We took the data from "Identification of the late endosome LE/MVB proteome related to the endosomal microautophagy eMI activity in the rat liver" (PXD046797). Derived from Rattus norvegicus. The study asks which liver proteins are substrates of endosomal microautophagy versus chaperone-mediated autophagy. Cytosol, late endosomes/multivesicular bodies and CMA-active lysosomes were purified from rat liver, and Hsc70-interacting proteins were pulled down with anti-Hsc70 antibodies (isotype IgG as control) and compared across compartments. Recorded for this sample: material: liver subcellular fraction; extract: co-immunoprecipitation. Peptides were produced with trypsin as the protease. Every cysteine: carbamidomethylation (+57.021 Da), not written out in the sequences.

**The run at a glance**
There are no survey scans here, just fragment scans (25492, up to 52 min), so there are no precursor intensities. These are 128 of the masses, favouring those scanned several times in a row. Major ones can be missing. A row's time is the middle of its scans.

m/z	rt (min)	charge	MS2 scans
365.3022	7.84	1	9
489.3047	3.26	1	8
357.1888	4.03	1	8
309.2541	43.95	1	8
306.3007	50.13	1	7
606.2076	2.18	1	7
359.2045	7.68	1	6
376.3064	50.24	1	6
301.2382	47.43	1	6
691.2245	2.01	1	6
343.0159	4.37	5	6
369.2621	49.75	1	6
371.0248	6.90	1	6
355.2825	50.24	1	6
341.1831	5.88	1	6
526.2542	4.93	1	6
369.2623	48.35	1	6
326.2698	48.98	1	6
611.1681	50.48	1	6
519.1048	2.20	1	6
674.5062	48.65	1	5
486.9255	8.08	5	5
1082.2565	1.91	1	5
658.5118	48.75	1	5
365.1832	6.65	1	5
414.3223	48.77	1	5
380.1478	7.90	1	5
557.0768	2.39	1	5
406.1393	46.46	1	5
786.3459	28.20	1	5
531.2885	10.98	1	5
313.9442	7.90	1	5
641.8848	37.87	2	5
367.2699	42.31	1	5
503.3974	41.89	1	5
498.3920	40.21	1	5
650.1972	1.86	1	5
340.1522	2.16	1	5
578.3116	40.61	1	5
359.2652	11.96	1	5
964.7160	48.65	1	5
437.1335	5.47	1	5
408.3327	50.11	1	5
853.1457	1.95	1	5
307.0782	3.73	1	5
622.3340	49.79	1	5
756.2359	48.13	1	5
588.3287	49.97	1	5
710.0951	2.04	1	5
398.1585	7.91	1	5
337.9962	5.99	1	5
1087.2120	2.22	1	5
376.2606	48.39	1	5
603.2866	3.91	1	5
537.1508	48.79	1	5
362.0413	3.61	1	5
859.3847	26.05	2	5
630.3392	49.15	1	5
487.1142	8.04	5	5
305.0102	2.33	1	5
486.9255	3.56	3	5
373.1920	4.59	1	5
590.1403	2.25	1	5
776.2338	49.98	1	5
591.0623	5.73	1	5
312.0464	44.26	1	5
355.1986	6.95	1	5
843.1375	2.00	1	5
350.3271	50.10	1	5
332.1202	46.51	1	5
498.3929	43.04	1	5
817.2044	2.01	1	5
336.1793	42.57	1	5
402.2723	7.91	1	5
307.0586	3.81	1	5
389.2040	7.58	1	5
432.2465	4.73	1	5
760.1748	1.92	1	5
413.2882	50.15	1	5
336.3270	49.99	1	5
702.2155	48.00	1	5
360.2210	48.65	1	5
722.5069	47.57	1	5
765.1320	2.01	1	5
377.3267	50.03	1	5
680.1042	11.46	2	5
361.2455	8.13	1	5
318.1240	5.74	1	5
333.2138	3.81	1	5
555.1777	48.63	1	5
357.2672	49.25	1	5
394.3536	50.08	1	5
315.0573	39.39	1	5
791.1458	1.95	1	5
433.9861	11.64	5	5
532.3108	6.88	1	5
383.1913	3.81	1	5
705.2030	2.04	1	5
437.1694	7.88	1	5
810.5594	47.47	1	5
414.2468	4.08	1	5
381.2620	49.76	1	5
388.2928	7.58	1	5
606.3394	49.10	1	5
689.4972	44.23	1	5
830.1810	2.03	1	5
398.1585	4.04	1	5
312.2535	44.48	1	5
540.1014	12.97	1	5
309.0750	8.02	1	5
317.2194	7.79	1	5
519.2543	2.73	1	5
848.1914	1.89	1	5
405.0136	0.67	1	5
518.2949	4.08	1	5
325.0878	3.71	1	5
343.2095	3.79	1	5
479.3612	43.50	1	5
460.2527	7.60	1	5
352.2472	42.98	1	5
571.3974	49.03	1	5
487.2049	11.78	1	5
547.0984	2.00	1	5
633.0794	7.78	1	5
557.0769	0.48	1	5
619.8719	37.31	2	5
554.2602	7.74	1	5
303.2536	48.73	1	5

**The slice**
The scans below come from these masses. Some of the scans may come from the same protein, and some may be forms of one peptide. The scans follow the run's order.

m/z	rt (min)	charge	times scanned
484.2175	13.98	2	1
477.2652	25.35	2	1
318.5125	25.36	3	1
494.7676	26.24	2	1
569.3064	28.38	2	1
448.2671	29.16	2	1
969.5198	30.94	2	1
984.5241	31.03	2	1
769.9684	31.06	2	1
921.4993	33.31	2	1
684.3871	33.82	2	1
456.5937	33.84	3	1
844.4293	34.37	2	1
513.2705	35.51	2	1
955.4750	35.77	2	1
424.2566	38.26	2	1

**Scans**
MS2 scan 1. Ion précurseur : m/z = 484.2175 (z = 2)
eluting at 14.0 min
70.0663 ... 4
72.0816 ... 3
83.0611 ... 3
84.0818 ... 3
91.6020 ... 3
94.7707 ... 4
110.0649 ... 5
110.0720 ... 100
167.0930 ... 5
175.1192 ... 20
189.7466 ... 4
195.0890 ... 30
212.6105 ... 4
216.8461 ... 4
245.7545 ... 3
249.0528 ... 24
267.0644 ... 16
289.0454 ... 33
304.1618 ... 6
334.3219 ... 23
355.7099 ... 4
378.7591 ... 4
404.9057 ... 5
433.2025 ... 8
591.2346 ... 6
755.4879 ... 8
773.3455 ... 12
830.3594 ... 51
Ions assigned: 175.12 -> y1; 304.16 -> y2; 433.20 -> y3; 773.35 -> y7; 830.36 -> y8; 195.09 -> b2; 167.09 -> a2; 70.07 -> imm(P); 110.07 -> imm(H)
Matches:
1. HGGPADEER: 99%
Source protein: Superoxide dismutase [Cu-Zn] (Sod1, P07632)

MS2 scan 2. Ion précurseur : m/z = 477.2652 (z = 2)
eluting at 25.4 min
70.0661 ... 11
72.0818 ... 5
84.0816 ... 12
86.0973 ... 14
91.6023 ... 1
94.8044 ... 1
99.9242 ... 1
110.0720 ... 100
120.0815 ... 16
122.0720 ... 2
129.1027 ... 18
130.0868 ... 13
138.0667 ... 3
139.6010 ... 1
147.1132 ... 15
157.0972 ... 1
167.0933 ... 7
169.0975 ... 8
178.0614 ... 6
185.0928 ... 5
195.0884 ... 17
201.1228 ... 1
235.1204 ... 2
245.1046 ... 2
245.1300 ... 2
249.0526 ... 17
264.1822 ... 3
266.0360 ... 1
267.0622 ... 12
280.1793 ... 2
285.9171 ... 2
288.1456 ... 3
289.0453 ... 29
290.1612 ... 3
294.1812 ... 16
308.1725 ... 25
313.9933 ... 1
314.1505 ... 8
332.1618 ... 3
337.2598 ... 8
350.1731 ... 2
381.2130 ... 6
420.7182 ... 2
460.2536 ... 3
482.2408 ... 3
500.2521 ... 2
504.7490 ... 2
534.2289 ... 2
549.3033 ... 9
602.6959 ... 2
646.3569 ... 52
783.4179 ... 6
Ions assigned: 147.11 -> y1; 294.18 -> y2; 381.21 -> y3; 549.30 -> y5; 646.36 -> y6; 783.42 -> y7; 420.72 -> y8²⁺; 308.17 -> b3; 129.10 -> y1-H2O; 130.09 -> y1-NH3; 460.25 -> y4-H2O; 290.16 -> b3-H2O; 280.18 -> a3; 157.10 -> int. PS-CO; 167.09 -> int. GH-CO; 169.10 -> int. PA; 185.09 -> int. PS; 195.09 -> int. GH; 235.12 -> int. HP; 314.15 -> int. PSF-H2O; 332.16 -> int. PSF; 500.25 -> int. PAPSF; 70.07 -> imm(P); 84.08 -> imm(K-NH3); 86.10 -> imm(L/I); 110.07 -> imm(H); 120.08 -> imm(F)
Matches:
1. IGHPAPSFK: 99%
Source protein: Peroxiredoxin-1 (Prdx1, Q63716)

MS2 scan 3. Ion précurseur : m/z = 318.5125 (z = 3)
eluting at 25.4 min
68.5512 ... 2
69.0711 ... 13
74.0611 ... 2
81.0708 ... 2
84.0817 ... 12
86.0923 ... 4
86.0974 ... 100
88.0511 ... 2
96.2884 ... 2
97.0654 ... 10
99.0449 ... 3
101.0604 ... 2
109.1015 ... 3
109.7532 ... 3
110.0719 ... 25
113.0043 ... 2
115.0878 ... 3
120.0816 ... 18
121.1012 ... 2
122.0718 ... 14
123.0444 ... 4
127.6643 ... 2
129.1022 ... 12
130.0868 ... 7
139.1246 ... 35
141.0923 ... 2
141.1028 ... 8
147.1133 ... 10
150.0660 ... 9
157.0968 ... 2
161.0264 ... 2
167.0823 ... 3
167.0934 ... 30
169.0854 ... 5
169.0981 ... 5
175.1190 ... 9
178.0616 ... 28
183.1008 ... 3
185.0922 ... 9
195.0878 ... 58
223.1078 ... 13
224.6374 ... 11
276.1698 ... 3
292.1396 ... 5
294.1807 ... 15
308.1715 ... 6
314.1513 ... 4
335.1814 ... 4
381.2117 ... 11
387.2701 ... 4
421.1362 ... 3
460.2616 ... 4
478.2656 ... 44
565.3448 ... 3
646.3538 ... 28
Same neutral mass as scan 2, in a different charge state and at about the same time. Shared peaks include scan 2's b3, y1, y2, y3 and y6.
Ions assigned: 147.11 -> y1; 74.06 -> y1²⁺; 294.18 -> y2; 381.21 -> y3; 478.27 -> y4; 646.35 -> y6; 308.17 -> b3; 129.10 -> y1-H2O; 130.09 -> y1-NH3; 276.17 -> y2-H2O; 460.26 -> y4-H2O; 141.10 -> int. PA-CO; 157.10 -> int. PS-CO; 167.08 -> int. PS-H2O; 167.09 -> int. GH-CO; 169.10 -> int. PA; 185.09 -> int. PS; 195.09 -> int. GH; 292.14 -> int. GHP; 84.08 -> imm(K-NH3); 86.10 -> imm(L/I); 110.07 -> imm(H); 120.08 -> imm(F)
Matches:
1. IGHPAPSFK: 98%
Source protein: Peroxiredoxin-1 (Prdx1, Q63716)

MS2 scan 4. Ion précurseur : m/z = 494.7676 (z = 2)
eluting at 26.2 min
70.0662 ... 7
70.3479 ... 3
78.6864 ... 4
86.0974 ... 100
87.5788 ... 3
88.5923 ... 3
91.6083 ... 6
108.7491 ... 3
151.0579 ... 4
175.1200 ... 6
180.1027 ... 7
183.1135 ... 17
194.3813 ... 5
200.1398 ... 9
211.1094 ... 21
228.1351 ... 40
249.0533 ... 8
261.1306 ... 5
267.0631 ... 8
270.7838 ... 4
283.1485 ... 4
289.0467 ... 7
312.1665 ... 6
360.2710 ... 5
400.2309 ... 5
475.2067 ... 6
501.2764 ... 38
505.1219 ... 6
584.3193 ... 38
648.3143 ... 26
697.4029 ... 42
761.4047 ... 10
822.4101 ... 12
Ions assigned: 175.12 -> y1; 400.23 -> y4; 501.28 -> y5; 648.31 -> y6; 761.40 -> y7; 228.14 -> b2; 312.17 -> y3-NH3; 584.32 -> y6-CH4SO; 697.40 -> y7-CH4SO; 211.11 -> b2-NH3; 200.14 -> a2; 70.07 -> imm(P); 86.10 -> imm(L/I)
Matches:
1. LNIM(ox)TAGPR: 99%
Source protein: Catalase (Cat, P04762)

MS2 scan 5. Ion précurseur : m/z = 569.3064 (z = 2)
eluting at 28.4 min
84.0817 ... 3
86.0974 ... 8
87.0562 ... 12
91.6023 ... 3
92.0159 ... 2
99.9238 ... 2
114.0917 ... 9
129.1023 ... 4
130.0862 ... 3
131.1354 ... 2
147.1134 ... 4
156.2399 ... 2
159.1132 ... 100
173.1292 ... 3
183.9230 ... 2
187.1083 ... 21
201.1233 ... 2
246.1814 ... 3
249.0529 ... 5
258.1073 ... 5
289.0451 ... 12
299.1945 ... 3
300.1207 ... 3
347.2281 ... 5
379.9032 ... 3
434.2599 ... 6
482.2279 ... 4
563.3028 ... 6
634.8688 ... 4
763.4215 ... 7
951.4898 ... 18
Ions assigned: 147.11 -> y1; 246.18 -> y2; 347.23 -> y3; 434.26 -> y4; 563.30 -> y5; 763.42 -> y7; 951.49 -> y9; 187.11 -> b2; 129.10 -> y1-H2O; 130.09 -> y1-NH3; 159.11 -> a2; 173.13 -> int. SL-CO; 201.12 -> int. SL; 84.08 -> imm(K-NH3); 86.10 -> imm(L/I)
Matches:
1. SVSTSLESTVK: 99%
Source protein: Ig-like domain-containing protein (B2RYW6)

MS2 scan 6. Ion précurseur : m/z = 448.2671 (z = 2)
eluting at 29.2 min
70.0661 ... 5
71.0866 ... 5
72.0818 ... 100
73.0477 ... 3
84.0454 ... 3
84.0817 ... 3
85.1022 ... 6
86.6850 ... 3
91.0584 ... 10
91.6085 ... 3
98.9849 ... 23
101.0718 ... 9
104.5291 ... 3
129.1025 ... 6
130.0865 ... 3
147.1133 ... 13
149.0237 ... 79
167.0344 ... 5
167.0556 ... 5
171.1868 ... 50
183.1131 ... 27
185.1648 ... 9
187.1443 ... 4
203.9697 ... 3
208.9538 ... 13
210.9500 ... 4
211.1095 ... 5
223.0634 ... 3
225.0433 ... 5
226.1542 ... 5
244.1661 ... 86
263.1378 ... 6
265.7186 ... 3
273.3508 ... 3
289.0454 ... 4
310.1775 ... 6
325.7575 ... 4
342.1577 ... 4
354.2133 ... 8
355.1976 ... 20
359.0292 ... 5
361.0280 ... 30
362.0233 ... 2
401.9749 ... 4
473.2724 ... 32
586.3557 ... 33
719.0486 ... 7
Ions assigned: 147.11 -> y1; 244.17 -> y2; 473.27 -> y4; 586.36 -> y5; 211.11 -> b2; 310.18 -> b3; 129.10 -> y1-H2O; 130.09 -> y1-NH3; 226.15 -> y2-H2O; 354.21 -> y3-H2O; 355.20 -> y3-NH3; 84.05 -> a1; 183.11 -> a2; 70.07 -> imm(P); 72.08 -> imm(V); 84.08 -> imm(K-NH3); 101.07 -> imm(Q)
Matches:
1. (pyro)-QVVLTQPK: 99%
Source protein: Ig-like domain-containing protein (B2RYW6)

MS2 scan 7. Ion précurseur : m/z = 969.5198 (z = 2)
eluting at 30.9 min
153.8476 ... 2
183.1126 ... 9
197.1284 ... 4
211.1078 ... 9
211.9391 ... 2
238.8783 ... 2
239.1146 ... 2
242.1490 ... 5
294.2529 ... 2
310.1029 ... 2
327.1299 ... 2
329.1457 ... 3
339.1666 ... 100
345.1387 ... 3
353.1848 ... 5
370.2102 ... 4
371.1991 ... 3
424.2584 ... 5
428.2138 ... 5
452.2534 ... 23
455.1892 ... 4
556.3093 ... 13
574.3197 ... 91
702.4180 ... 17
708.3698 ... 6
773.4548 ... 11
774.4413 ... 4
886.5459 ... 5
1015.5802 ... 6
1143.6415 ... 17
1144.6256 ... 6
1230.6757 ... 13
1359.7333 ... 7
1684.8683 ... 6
Ions assigned: 574.32 -> y6; 702.42 -> y7; 773.45 -> y8; 886.55 -> y9; 1015.58 -> y10; 1143.64 -> y12; 1230.68 -> y13; 211.11 -> b2; 339.17 -> b3; 452.25 -> b4; 708.37 -> b6; 556.31 -> y6-H2O; 183.11 -> a2; 424.26 -> a4; 242.15 -> int. QL; 329.15 -> int. PGSS; 370.21 -> int. QLQ; 428.21 -> int. PGSSV
Matches:
1. (pyro)-QVQLQQSGAELAKPGSSVK: 99%
Source protein: LOC367586 protein (LOC367586, Q5BK05)

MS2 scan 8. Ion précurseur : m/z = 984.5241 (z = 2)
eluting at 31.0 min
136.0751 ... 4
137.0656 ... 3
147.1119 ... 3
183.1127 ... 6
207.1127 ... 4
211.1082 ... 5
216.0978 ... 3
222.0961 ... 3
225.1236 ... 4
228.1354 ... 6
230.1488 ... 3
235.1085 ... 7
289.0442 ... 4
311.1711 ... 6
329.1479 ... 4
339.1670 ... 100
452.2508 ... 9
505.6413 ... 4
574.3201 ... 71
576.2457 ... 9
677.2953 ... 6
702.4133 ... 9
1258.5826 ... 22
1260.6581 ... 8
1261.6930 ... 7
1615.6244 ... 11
Ions assigned: 147.11 -> y1; 574.32 -> y6; 702.41 -> y7; 211.11 -> b2; 339.17 -> b3; 452.25 -> b4; 183.11 -> a2; 311.17 -> a3; 216.10 -> int. QS; 228.14 -> int. VQ; 230.15 -> int. TK; 329.15 -> int. PGSS
Matches:
1. (pyro)-QVQLQQSGAELTKPGSSVK: 90%
Source protein: a variant or close relative of LOC367586 protein (LOC367586, Q5BK05)

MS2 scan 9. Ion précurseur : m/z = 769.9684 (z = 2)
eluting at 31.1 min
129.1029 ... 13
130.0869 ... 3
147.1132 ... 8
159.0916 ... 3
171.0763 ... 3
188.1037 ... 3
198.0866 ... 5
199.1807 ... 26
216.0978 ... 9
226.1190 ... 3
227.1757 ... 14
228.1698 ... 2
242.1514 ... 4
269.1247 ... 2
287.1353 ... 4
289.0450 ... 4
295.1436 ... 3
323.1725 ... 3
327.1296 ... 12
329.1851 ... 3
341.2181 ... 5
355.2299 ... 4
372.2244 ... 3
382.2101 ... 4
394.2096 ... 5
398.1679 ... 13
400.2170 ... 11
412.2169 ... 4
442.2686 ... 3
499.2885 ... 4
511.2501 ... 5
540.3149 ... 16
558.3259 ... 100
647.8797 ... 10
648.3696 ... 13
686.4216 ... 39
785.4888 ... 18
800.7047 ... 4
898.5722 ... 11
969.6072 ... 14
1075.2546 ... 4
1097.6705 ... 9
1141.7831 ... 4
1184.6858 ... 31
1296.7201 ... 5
Ions assigned: 147.11 -> y1; 558.33 -> y6; 686.42 -> y7; 785.49 -> y8; 898.57 -> y9; 969.61 -> y10; 1097.67 -> y12; 227.18 -> b2; 442.27 -> b4; 499.29 -> b5; 129.10 -> y1-H2O; 130.09 -> y1-NH3; 228.17 -> y2-H2O; 540.31 -> y6-H2O; 647.88 -> y14-H2O²⁺; 648.37 -> y14-NH3²⁺; 199.18 -> a2; 188.10 -> int. QS-CO; 198.09 -> int. QS-H2O; 216.10 -> int. QS; 226.12 -> int. PGA; 242.15 -> int. LQ; 287.14 -> int. SGAA; 329.19 -> int. LQS; 412.22 -> int. PGASV
Matches:
1. LLQSGAALVKPGASVK: 99%
Source protein: a variant or close relative of LOC367586 protein (LOC367586, Q5BK05)

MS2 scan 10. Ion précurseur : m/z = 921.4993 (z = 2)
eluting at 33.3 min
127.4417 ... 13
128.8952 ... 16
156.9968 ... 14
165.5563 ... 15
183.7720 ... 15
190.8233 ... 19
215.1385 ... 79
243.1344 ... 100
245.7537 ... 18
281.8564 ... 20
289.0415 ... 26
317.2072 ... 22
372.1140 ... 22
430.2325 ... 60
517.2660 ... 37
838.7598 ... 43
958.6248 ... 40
Ions assigned: 430.23 -> y4; 517.27 -> y5; 243.13 -> b2; 215.14 -> a2
Matches:
1. EIVLTQSPTTIAASPGEK: 60%
2. something unlisted: 40%
Source protein: Ig-like domain-containing protein (A0ABK0LTR0), if the peptide is right

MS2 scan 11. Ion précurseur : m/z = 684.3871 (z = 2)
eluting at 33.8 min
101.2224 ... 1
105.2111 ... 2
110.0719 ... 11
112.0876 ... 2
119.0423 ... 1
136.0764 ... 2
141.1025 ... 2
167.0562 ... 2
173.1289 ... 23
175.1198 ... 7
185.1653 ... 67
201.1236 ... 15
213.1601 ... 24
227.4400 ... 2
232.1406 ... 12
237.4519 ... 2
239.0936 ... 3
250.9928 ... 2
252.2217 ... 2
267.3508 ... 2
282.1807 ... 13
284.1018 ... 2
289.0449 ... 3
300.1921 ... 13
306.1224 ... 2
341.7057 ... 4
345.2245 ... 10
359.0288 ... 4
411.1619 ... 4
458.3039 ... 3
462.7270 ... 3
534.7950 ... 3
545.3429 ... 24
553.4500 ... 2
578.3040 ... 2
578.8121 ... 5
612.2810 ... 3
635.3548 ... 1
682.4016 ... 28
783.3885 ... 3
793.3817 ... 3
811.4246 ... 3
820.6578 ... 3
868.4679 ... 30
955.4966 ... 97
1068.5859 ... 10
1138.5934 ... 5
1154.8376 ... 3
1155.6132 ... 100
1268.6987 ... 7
Ions assigned: 175.12 -> y1; 232.14 -> y2; 345.22 -> y3; 458.30 -> y4; 545.34 -> y5; 682.40 -> y6; 341.71 -> y6²⁺; 868.47 -> y8; 955.50 -> y9; 1068.59 -> y10; 534.80 -> y10²⁺; 1155.61 -> y11; 578.30 -> y11²⁺; 1268.70 -> y12; 213.16 -> b2; 300.19 -> b3; 1138.59 -> y11-NH3; 282.18 -> b3-H2O; 185.17 -> a2; 173.13 -> int. IS-CO; 201.12 -> int. IS; 411.16 -> int. SGEH; 110.07 -> imm(H); 112.09 -> imm(R-NH3)
Matches:
1. VISLSGEHSIIGR: 99%
Source protein: Superoxide dismutase [Cu-Zn] (Sod1, P07632)

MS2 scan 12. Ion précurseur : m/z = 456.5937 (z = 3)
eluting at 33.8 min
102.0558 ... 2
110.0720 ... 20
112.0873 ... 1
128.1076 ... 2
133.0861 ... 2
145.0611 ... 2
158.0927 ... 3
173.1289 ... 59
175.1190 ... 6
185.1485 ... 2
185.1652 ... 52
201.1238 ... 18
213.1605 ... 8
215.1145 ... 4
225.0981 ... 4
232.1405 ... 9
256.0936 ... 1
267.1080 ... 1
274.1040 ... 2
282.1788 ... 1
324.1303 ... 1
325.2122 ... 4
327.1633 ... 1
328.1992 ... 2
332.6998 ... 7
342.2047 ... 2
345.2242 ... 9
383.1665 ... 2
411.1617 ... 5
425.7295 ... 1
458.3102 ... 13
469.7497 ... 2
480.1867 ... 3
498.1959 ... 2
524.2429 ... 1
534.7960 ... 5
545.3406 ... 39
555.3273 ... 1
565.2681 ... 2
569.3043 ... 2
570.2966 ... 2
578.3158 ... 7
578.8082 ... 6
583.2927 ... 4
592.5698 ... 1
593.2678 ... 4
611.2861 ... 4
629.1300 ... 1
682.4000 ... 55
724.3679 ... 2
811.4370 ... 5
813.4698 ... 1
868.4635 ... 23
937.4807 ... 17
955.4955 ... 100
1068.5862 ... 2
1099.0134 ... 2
The same neutral mass as scan 11, in a different charge state and at about the same time. The peaks in common include scan 11's y4, y5, y6, y8, y9, y10, y10²⁺ and y11²⁺.
Ions assigned: 175.12 -> y1; 232.14 -> y2; 345.22 -> y3; 458.31 -> y4; 545.34 -> y5; 682.40 -> y6; 811.44 -> y7; 868.46 -> y8; 955.50 -> y9; 1068.59 -> y10; 534.80 -> y10²⁺; 578.32 -> y11²⁺; 213.16 -> b2; 158.09 -> y1-NH3; 215.11 -> y2-NH3; 328.20 -> y3-NH3; 332.70 -> y6-H2O²⁺; 425.73 -> y8-H2O²⁺; 937.48 -> y9-H2O; 569.30 -> y11-H2O²⁺; 282.18 -> b3-H2O; 185.17 -> a2; 145.06 -> int. SG; 173.13 -> int. IS-CO; 201.12 -> int. IS; 225.10 -> int. HS; 256.09 -> int. SGE-H2O; 267.11 -> int. EH; 274.10 -> int. SGE; 324.13 -> int. GEH; 411.16 -> int. SGEH; 102.06 -> imm(E); 110.07 -> imm(H); 112.09 -> imm(R-NH3)
Matches:
1. VISLSGEHSIIGR: 99%
Source protein: Superoxide dismutase [Cu-Zn] (Sod1, P07632)

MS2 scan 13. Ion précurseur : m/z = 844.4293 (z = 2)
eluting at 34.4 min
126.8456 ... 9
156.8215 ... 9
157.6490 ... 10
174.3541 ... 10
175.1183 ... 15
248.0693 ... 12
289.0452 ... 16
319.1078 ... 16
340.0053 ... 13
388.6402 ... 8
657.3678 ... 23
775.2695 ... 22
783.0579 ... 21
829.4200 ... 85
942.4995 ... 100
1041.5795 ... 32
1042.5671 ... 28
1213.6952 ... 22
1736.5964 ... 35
Ions assigned: 175.12 -> y1; 657.37 -> y6; 829.42 -> y8; 942.50 -> y9; 1041.58 -> y10; 248.07 -> b2; 319.11 -> b3
Matches:
1. SCASQLVLGDNSPALR: 90%
Source protein: Aspartate aminotransferase, cytoplasmic (Got1, P13221)

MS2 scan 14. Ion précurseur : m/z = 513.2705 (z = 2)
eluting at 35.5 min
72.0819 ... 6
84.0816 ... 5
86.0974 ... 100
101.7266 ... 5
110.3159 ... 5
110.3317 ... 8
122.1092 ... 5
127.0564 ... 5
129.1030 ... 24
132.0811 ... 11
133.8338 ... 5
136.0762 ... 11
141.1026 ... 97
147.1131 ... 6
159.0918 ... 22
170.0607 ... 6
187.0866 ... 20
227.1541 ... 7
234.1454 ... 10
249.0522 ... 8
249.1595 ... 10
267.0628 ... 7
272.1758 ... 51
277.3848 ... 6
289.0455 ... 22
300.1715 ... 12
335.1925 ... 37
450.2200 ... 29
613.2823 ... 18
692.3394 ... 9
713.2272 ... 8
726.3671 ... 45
Ions assigned: 147.11 -> y1; 234.15 -> y2; 335.19 -> y3; 450.22 -> y4; 613.28 -> y5; 726.37 -> y6; 300.17 -> b2; 129.10 -> y1-H2O; 272.18 -> a2; 84.08 -> imm(K-NH3); 86.10 -> imm(L/I); 136.08 -> imm(Y); 159.09 -> imm(W)
Matches:
1. LWIYDTSK: 99%
Source protein: Ig-like domain-containing protein (A0ABK0LTR0)

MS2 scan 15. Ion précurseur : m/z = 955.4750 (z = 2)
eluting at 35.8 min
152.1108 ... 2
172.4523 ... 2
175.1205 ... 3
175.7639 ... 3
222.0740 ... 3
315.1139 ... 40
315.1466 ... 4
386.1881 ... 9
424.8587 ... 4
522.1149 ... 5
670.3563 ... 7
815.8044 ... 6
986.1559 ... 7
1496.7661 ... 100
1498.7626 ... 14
Ions assigned: 175.12 -> y1; 670.36 -> y6; 1496.77 -> y14; 315.11 -> b3
Matches:
1. CPGVPSGLETLEETPAPR: 60%
2. something unlisted: 40%
Source protein: Sulfotransferase 1A1 (Sult1a1, P17988), if the peptide is right

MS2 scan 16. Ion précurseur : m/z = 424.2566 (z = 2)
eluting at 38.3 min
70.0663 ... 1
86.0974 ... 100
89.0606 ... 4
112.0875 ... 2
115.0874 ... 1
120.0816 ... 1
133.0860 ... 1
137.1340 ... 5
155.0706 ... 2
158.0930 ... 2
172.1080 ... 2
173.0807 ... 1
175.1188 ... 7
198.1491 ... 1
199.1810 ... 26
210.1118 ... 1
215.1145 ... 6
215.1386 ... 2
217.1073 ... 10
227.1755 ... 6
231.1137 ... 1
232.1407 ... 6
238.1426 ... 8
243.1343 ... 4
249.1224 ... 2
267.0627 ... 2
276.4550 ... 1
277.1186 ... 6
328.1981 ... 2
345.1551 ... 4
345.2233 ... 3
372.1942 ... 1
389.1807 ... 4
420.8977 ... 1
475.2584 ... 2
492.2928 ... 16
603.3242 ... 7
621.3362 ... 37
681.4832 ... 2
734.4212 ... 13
Ions assigned: 175.12 -> y1; 232.14 -> y2; 345.22 -> y3; 492.29 -> y4; 621.34 -> y5; 734.42 -> y6; 227.18 -> b2; 158.09 -> y1-NH3; 215.11 -> y2-NH3; 328.20 -> y3-NH3; 603.32 -> y5-H2O; 199.18 -> a2; 215.14 -> int. LE-CO; 243.13 -> int. LE; 249.12 -> int. EF-CO; 277.12 -> int. EF; 86.10 -> imm(L/I); 112.09 -> imm(R-NH3); 120.08 -> imm(F)
Matches:
1. ILEFLGR: 99%
Source protein: Sulfotransferase 1A1 (Sult1a1, P17988)

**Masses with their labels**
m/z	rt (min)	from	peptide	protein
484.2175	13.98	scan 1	HGGPADEER	Sod1
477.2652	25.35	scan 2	IGHPAPSFK	Prdx1
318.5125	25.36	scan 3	IGHPAPSFK	Prdx1
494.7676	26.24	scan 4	LNIM(ox)TAGPR	Cat
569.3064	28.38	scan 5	SVSTSLESTVK	Ig-like domain-containing protein (B2RYW6)
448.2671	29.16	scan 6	(pyro)-QVVLTQPK	Ig-like domain-containing protein (B2RYW6)
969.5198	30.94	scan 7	(pyro)-QVQLQQSGAELAKPGSSVK	LOC367586 protein (Q5BK05)
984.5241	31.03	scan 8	(pyro)-QVQLQQSGAELTKPGSSVK	a variant or close relative of LOC367586 protein (Q5BK05)
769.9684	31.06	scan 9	LLQSGAALVKPGASVK	a variant or close relative of LOC367586 protein (Q5BK05)
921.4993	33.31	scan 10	EIVLTQSPTTIAASPGEK (uncertain)	Ig-like domain-containing protein (A0ABK0LTR0), if the peptide is right
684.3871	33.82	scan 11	VISLSGEHSIIGR	Sod1
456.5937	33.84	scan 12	VISLSGEHSIIGR	Sod1
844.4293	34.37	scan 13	SCASQLVLGDNSPALR	Got1
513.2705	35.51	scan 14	LWIYDTSK	Ig-like domain-containing protein (A0ABK0LTR0)
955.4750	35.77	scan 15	CPGVPSGLETLEETPAPR (uncertain)	Sult1a1, if the peptide is right
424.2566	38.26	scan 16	ILEFLGR	Sult1a1

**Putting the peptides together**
- Scans 1, 11 and 12: 2 peptides of Superoxide dismutase [Cu-Zn] (Sod1, P07632). These scans cover residues 72-80 and 104-116 of its 154 residues.
- Scans 5 and 6: 2 peptides of Ig-like domain-containing protein (B2RYW6). These scans cover residues 20-38 of its 129 residues.
- Scans 7, 8 and 9: 3 peptides of LOC367586 protein (LOC367586, Q5BK05) or of its close relatives.